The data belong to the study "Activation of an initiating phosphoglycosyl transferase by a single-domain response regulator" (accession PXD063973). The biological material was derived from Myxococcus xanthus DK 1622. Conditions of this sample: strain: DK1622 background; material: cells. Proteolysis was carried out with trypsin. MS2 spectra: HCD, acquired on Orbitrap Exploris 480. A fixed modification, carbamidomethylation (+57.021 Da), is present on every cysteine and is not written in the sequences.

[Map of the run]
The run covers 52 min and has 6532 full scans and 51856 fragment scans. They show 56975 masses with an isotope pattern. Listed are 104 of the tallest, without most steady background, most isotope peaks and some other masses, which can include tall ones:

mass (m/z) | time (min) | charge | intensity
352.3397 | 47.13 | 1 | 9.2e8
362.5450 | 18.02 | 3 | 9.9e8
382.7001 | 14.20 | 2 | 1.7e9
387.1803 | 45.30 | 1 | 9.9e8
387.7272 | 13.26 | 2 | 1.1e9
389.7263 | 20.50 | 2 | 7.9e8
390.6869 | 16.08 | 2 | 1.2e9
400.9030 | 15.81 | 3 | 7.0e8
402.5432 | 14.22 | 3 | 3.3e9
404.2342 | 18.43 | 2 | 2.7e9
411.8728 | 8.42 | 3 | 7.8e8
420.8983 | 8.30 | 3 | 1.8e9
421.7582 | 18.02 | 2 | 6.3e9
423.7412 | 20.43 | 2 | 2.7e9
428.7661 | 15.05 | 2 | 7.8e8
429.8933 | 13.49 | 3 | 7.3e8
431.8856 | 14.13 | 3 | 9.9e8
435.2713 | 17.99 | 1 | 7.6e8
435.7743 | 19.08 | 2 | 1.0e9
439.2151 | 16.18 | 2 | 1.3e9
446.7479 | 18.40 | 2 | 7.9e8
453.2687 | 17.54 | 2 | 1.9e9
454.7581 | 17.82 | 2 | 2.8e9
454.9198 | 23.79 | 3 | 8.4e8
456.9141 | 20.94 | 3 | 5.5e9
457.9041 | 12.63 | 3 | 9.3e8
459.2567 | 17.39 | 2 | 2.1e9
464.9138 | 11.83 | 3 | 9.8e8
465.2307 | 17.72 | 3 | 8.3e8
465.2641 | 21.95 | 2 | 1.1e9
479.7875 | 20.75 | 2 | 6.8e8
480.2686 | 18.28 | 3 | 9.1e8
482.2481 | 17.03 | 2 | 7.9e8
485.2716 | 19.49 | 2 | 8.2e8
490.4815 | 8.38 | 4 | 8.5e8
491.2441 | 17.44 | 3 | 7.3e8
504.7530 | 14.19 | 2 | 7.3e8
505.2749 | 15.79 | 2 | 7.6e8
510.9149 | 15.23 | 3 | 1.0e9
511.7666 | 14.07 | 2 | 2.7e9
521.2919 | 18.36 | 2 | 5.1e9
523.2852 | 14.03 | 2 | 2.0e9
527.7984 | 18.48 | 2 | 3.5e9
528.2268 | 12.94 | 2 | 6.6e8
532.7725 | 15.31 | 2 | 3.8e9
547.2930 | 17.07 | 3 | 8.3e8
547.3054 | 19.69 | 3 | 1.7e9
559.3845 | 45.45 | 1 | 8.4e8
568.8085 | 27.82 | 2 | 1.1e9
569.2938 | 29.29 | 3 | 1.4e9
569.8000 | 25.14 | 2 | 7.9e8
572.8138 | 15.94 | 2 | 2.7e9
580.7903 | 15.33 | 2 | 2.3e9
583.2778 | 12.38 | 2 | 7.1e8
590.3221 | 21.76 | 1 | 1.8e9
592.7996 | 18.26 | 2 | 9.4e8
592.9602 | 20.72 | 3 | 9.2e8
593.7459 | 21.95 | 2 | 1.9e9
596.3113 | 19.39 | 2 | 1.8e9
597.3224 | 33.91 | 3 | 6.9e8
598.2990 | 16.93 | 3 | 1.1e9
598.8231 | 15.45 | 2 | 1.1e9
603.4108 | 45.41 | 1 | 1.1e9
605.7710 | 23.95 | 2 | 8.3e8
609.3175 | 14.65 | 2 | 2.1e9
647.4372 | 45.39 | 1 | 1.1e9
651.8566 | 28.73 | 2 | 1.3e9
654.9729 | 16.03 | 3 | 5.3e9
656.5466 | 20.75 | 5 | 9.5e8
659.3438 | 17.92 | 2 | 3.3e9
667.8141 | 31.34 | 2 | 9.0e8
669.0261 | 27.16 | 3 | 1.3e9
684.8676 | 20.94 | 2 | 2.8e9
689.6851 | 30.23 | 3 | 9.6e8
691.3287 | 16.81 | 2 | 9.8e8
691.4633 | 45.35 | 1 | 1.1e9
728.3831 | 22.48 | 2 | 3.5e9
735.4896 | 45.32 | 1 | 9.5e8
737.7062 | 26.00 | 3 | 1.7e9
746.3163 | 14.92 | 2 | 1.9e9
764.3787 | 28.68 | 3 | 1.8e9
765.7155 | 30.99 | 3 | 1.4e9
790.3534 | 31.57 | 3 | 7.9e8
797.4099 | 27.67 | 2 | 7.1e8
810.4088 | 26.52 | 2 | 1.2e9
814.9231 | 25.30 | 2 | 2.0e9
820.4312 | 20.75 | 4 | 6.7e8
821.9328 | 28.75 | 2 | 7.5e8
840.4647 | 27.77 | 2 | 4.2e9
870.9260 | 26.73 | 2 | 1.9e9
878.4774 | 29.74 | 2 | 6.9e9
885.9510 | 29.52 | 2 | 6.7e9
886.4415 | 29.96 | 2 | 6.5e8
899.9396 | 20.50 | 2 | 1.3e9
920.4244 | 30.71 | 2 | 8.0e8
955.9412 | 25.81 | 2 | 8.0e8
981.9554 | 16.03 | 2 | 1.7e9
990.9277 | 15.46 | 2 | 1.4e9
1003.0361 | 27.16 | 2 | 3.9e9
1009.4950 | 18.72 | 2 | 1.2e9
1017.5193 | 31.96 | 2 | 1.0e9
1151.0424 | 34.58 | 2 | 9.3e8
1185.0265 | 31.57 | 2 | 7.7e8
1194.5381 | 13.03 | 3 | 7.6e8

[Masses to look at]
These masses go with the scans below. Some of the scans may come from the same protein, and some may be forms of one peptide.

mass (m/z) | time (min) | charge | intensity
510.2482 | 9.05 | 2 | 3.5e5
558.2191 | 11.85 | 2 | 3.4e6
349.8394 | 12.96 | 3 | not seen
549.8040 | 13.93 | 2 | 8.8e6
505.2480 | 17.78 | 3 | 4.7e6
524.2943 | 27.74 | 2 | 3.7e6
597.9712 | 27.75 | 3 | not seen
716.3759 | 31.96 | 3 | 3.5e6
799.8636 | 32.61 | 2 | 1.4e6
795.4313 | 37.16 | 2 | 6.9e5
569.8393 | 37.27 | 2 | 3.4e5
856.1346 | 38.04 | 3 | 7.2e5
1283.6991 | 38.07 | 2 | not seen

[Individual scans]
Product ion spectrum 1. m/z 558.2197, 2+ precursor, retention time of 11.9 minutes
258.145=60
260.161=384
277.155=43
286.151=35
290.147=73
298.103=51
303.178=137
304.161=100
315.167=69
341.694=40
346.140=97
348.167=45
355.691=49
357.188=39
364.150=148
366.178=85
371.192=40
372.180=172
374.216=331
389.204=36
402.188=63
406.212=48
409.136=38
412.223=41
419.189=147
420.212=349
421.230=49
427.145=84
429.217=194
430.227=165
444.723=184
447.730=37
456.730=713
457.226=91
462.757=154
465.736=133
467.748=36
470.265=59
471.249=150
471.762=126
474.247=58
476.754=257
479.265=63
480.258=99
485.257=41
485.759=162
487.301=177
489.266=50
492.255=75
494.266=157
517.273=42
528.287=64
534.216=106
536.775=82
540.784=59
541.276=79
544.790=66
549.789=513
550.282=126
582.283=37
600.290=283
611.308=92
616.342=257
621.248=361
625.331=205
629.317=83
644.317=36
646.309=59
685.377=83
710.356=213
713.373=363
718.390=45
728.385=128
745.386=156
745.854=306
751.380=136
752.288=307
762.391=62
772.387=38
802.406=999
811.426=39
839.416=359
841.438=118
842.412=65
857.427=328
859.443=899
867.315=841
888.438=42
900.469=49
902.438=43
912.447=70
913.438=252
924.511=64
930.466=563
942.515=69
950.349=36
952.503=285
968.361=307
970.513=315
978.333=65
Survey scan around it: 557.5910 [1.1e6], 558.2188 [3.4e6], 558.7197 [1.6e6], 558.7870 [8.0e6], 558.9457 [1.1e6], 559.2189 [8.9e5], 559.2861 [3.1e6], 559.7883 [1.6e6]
Suggested sequence: FTDMSDEDR, probability 0.90
Explained peaks: y_2 (290.147); y_3 (419.189); y_4 (534.216); y_5 (621.248); y_6 (752.288); y_7 (867.315); y_8 (968.361); b_3 (364.150); y_8-H2O (950.349); b_3-H2O (346.140)
Probable co-eluting peptide: SVQGEELAQR (2+), giving y_2 (303.178); b_3 (315.167); y_3 (374.216); y_4 (487.301); y_5 (616.342); y_6 (745.386); y_7 (802.406); y_8 (930.466)

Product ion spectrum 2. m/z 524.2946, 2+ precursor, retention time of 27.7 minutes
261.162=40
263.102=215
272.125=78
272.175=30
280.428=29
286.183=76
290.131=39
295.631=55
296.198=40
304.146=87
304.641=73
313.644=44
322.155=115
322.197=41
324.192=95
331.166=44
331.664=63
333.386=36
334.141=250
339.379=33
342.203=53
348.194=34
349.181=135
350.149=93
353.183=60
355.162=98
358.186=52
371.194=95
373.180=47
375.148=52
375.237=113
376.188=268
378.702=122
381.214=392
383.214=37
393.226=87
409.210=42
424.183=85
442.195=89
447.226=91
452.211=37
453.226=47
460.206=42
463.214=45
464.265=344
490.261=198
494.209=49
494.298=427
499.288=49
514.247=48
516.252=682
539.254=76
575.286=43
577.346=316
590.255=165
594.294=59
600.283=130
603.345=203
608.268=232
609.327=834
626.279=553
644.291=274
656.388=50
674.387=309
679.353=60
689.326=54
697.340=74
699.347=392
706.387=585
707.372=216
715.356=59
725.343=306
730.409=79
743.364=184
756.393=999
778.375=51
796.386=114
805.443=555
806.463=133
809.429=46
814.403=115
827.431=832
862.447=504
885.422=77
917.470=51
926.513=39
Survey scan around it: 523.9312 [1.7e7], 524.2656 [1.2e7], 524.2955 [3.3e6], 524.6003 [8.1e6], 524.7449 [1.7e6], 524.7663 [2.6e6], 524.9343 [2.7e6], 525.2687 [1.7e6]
Suggested sequence: ELVEIAFAR, probability 0.98
Explained peaks: y_3 (393.226); y_4 (464.265); y_5 (577.346); y_6 (706.387); y_7 (805.443); b_3 (342.203); b_3-H2O (324.192); b_4-H2O (453.226)
Probable co-eluting peptide: EDKPSSVAFDLFSK (3+), giving y_3 (381.214); y_4 (494.298); y_5 (609.327); b_6 (644.291); y_6 (756.393); y_7 (827.431)

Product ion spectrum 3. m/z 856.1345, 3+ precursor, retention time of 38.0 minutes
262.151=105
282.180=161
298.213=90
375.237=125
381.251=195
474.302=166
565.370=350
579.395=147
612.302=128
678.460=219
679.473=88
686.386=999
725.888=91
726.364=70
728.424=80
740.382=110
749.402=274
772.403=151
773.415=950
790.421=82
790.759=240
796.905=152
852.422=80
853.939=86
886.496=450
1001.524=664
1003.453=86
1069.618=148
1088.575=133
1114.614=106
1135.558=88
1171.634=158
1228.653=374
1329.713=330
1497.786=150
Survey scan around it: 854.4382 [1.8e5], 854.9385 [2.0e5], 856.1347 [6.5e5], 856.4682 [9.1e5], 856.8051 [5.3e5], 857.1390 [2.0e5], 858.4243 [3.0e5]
Suggested sequence: IAIPIAVYNNPATGGLDLSPDVISR, probability 0.99
Explained peaks: y_2 (262.151); y_3 (375.237); y_4 (474.302); y_6 (686.386); y_7 (773.415); y_8 (886.496); y_9 (1001.524); y_10 (1114.614); y_11 (1171.634); y_12 (1228.653); y_13 (1329.713); y_15 (1497.786); y_15 2+ (749.402); b_3 (298.213); b_6 (579.395); b_7 (678.460); b_10 (1069.618); int AIP (282.180); int PIAV (381.251)

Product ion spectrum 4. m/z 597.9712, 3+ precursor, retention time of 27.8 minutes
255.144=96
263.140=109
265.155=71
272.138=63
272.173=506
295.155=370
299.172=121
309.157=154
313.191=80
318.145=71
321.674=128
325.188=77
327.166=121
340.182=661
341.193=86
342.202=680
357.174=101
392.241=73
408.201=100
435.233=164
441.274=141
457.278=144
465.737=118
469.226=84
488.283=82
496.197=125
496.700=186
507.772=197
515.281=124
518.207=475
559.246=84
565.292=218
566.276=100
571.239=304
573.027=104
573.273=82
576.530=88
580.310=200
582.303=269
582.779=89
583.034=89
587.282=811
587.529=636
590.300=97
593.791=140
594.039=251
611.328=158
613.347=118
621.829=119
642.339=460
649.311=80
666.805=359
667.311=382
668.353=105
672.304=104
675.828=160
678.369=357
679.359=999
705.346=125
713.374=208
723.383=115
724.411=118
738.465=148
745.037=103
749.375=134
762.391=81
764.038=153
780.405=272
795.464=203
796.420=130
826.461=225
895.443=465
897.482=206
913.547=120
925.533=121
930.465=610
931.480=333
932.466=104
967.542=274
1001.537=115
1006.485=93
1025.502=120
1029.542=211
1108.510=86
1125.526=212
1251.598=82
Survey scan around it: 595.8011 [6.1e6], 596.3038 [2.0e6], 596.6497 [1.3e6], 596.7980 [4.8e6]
Suggested sequence: VLEVPQTEDTPFYPR picked at isotope +1, probability 0.99
Explained peaks: y_2 (272.173); y_3 (435.233); y_4 (582.303); y_5 (679.359); y_5 2+ (340.182); y_6 (780.405); y_7 (895.443); y_9 (1125.526); y_11 2+ (675.828); b_3 (342.202); b_4 (441.274); y_2-NH3 (255.144); y_6-H2O (762.391); y_9-NH3 (1108.510); y_11-H2O 2+ (666.805); y_11-NH3 2+ (667.311); int PQT-H2O (309.157); int VPQ (325.188); int PQT (327.166); int PQTED (571.239)

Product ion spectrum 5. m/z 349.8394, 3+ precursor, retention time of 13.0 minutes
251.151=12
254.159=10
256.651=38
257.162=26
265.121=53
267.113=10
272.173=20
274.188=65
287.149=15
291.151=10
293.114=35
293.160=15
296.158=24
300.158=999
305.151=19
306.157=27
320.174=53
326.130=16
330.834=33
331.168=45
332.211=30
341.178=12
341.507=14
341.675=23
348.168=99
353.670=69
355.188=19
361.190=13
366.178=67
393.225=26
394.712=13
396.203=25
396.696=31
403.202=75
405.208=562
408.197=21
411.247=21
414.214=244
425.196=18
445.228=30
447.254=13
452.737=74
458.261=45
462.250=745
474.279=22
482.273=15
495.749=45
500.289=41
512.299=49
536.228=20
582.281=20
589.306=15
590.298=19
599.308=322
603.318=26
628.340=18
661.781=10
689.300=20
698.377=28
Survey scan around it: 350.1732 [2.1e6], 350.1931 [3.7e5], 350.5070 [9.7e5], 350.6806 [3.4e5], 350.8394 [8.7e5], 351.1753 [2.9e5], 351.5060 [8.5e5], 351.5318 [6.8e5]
Suggested sequence: GYEVHGMVR, probability 0.99
Explained peaks: y_2 (274.188); y_4 (462.250); y_5 (599.308); y_5 2+ (300.158); y_6 (698.377); y_7 2+ (414.214); y_8 2+ (495.749); y_8 3+ (330.834); y_2-NH3 (257.162); y_4-NH3 (445.228); y_5-NH3 (582.281); y_6-NH3 2+ (341.178); y_7-H2O 2+ (405.208); int YE (293.114); int HGM (326.130); int EVH-H2O (348.168); int EVH (366.178); int VHGM (425.196)

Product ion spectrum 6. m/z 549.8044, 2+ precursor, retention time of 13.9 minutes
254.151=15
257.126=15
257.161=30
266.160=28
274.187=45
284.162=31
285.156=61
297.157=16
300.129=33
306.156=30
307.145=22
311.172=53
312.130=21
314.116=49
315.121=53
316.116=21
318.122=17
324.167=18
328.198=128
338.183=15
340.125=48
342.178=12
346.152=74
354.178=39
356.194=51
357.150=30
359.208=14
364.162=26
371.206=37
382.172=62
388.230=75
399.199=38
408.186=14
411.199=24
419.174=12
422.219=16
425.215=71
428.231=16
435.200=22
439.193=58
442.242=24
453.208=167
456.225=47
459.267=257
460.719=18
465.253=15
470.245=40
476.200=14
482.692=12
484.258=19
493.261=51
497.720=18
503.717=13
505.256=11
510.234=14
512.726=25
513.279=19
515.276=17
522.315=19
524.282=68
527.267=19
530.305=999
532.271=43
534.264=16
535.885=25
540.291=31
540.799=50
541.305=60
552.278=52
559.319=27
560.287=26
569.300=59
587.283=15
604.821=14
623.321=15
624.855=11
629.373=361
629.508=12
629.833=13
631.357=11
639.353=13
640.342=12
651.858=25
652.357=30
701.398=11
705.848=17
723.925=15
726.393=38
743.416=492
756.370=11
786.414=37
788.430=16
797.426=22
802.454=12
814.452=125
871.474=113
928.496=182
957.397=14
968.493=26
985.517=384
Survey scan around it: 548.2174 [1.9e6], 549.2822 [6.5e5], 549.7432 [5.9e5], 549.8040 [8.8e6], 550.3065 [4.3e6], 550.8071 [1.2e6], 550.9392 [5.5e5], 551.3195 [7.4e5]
Suggested sequence: LGGGANVAANVR, probability 0.99
Explained peaks: y_2 (274.187); y_3 (388.230); y_4 (459.267); y_5 (530.305); y_6 (629.373); y_7 (743.416); y_8 (814.452); y_9 (871.474); y_10 (928.496); y_11 (985.517); y_11 2+ (493.261); b_4 (285.156); b_5 (356.194); b_7 (569.300); b_8 (640.342); y_2-NH3 (257.161); y_3-NH3 (371.206); y_4-NH3 (442.242); y_5-NH3 (513.279); y_7-NH3 (726.393); y_8-NH3 (797.426); y_11-NH3 (968.493); b_5-H2O (338.183); b_6-NH3 (453.208); b_7-NH3 (552.278); b_8-NH3 (623.321); a_5 (328.198); a_7 (541.305); prec-H2O 2+ (540.799); int AAN (257.126); int GGAN (300.129); int GANV (342.178)

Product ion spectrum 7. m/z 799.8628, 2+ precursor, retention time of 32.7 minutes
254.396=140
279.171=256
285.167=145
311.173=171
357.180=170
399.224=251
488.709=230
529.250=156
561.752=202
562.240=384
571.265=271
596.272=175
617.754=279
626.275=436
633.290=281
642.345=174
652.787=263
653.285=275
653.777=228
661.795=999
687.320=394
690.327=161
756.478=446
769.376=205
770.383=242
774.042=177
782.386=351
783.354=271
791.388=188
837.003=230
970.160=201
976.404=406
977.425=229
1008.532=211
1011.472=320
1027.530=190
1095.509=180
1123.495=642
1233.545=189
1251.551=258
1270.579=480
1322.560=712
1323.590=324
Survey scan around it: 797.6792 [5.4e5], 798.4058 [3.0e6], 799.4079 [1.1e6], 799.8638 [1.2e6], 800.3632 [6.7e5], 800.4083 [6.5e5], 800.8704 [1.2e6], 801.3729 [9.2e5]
Suggested sequence: no peptide assigned

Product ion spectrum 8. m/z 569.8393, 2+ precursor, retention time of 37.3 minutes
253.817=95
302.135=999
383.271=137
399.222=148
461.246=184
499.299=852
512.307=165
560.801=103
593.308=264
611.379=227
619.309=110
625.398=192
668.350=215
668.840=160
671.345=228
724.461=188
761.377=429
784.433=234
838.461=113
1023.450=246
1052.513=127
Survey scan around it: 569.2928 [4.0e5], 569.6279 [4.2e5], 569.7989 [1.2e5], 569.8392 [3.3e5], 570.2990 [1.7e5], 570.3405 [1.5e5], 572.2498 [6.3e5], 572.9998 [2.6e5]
Suggested sequence: ILVGLEVIPGE, probability 0.90
Explained peaks: y_3 (302.135); b_4 (383.271); b_6 (625.398); b_7 (724.461); int VGLE (399.222)

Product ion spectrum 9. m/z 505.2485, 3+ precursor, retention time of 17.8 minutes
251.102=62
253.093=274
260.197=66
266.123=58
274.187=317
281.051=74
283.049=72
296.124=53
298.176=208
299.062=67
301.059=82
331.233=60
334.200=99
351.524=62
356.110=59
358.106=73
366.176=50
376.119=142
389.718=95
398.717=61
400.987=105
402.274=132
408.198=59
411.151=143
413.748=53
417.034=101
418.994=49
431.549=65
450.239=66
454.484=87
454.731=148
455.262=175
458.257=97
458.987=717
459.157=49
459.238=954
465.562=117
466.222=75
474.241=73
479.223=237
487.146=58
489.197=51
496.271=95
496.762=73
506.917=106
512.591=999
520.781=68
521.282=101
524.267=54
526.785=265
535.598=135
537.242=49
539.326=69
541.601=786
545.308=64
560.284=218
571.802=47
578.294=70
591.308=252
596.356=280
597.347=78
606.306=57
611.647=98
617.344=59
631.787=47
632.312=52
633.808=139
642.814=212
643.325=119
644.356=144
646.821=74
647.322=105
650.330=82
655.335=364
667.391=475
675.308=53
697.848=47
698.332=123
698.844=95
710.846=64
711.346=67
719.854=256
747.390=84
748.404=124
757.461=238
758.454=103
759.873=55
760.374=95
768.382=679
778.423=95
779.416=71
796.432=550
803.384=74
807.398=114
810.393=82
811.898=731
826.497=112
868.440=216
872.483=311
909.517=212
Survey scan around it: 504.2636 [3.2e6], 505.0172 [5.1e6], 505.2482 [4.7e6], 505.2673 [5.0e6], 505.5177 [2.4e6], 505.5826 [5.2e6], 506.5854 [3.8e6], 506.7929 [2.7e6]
Suggested sequence: TQEDMLEAGHAALK, probability 0.99
Explained peaks: y_2 (260.197); y_3 (331.233); y_4 (402.274); y_5 (539.326); y_6 (596.356); y_7 (667.391); y_7 2+ (334.200); y_8 (796.432); y_8 2+ (398.717); y_9 (909.517); y_9 2+ (455.262); y_10 2+ (520.781); y_11 2+ (578.294); y_12 2+ (642.814); y_8-H2O (778.423); y_8-NH3 (779.416); y_8-H2O 2+ (389.718); y_12-H2O 2+ (633.808); y_13-H2O 2+ (697.848); y_13-NH3 2+ (698.332); b_13-H2O 2+ (675.308)
Probable co-eluting peptide: HDLVEQLR (2+), giving b_2 (253.093); b_3 (366.176); y_4 (545.308); y_6 (757.461); y_7 (872.483)

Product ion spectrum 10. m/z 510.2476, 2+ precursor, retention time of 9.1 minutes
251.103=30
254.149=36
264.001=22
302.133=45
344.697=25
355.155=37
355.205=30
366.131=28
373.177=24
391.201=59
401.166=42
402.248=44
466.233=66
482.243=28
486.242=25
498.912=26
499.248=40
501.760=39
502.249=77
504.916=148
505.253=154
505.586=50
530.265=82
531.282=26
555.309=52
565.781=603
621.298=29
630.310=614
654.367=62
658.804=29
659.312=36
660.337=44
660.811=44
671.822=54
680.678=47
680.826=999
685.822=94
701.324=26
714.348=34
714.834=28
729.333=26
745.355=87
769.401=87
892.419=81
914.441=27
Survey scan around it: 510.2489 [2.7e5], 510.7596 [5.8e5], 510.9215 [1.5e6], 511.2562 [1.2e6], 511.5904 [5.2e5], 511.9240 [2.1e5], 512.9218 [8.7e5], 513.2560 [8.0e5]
Suggested sequence: SYDVGSHVR, probability 0.90
Explained peaks: y_5 (555.309); y_6 (654.367); y_7 (769.401); b_2 (251.103); b_3 (366.131); y_8-H2O (914.441)

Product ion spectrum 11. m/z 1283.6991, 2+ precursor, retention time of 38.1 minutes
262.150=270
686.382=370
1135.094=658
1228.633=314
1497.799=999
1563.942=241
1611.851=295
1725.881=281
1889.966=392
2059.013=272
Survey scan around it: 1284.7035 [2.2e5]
Same neutral mass as scan 3, in a different charge state and at about the same time. Shared peaks include that scan's y_2, y_6, y_12 and y_15.
Suggested sequence: IAIPIAVYNNPATGGLDLSPDVISR, probability 0.90
Explained peaks: y_2 (262.150); y_6 (686.382); y_12 (1228.633); y_15 (1497.799); y_16 (1611.851); y_17 (1725.881); y_20 (2059.013); y_22 2+ (1135.094)

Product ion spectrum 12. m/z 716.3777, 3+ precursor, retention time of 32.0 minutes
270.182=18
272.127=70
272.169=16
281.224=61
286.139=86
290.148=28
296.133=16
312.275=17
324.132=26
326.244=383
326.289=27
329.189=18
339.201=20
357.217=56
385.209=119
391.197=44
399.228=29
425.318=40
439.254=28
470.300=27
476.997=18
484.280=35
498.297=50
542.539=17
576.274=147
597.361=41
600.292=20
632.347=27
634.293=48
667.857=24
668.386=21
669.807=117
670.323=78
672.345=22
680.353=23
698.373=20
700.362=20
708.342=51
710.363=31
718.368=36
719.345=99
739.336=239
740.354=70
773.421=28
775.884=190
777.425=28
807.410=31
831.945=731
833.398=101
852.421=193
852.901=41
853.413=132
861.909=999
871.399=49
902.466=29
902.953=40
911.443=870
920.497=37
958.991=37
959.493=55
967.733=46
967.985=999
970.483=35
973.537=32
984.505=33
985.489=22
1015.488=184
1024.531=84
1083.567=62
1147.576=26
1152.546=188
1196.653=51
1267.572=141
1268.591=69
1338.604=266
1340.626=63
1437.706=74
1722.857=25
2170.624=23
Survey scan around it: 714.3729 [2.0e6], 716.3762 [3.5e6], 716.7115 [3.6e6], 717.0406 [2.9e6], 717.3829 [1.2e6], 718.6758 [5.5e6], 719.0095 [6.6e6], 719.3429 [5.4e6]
Suggested sequence: VLLVGDLVADHYIYGQTDR, probability 0.99
Explained peaks: y_2 (290.148); y_3 (391.197); y_5 (576.274); y_6 (739.336); y_7 (852.421); y_8 (1015.488); y_9 (1152.546); y_10 (1267.572); y_10 2+ (634.293); y_11 (1338.604); y_11 2+ (669.807); y_12 2+ (719.345); y_13 2+ (775.884); y_14 2+ (833.398); y_15 2+ (861.909); y_16 2+ (911.443); y_17 2+ (967.985); y_18 2+ (1024.531); b_3 (326.244); b_6 (597.361); y_15-H2O 2+ (852.901); b_14-H2O 2+ (777.425); int LVG (270.182); int VGD (272.127); int GDL (286.139); int ADH (324.132); int LVGD (385.209)

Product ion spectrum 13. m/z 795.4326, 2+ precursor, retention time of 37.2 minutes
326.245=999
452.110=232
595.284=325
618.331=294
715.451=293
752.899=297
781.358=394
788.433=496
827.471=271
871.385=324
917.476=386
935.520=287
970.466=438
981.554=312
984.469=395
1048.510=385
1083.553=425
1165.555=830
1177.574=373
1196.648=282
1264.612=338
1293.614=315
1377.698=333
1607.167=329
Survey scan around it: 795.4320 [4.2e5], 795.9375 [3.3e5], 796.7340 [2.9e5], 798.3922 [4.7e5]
Compared with scan 12, this peptide measures about 557.26 Da lighter. Recurring here: scan 12's b_3. Moved by the same mass: scan 12's y_9 to 595.284 (y_4 here), y_11 to 781.358 (y_6 here).
Suggested sequence: VLLVGDLVADHYIY, probability 0.90
Explained peaks: y_4 (595.284); y_6 (781.358); y_10 (1165.555); y_11 (1264.612); y_12 (1377.698); b_3 (326.245)

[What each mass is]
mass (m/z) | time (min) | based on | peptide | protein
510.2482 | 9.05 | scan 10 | SYDVGSHVR | PilZ domain-containing protein (Q1D3N8)
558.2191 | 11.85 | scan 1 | FTDMSDEDR | PilZ domain-containing protein (Q1D3N8)
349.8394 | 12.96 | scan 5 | GYEVHGMVR | gmd
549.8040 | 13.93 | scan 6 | LGGGANVAANVR | D-beta-D-heptose 7-phosphate kinase (Q1D3A1)
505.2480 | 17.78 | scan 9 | TQEDMLEAGHAALK | D-beta-D-heptose 7-phosphate kinase (Q1D3A1)
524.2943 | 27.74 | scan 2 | ELVEIAFAR | gmd
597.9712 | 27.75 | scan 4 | VLEVPQTEDTPFYPR picked at isotope +1 | gmd
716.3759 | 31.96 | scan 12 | VLLVGDLVADHYIYGQTDR | D-beta-D-heptose 7-phosphate kinase (Q1D3A1)
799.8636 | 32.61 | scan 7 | unlabelled | -
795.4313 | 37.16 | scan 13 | VLLVGDLVADHYIY | D-beta-D-heptose 7-phosphate kinase (Q1D3A1)
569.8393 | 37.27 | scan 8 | ILVGLEVIPGE | Dihydrodipicolinate synthase family protein (Q1CXM5)
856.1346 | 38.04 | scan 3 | IAIPIAVYNNPATGGLDLSPDVISR | Dihydrodipicolinate synthase family protein (Q1CXM5)
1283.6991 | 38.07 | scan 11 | IAIPIAVYNNPATGGLDLSPDVISR | Dihydrodipicolinate synthase family protein (Q1CXM5)

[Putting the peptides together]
- Scans 1 and 10: 2 peptides of PilZ domain-containing protein (MXAN_4567, Q1D3N8). These scans cover residues 84-92 and 122-130 of its 142 residues.
- Scans 2, 4 and 5: 3 peptides of GDP-mannose 4,6-dehydratase (gmd, Q1D1J6). These scans cover residues 27-35, 132-146 and 253-261 of its 324 residues.
- Scans 3, 8 and 11: 2 peptides of Dihydrodipicolinate synthase family protein (MXAN_6731, Q1CXM5). These scans cover residues 129-153 and 287-297 of its 297 residues.
- Scans 6, 9, 12 and 13: 4 peptides of D-beta-D-heptose 7-phosphate kinase (MXAN_4710, Q1D3A1). These scans cover residues 16-34, 53-64 and 219-232 of its 328 residues.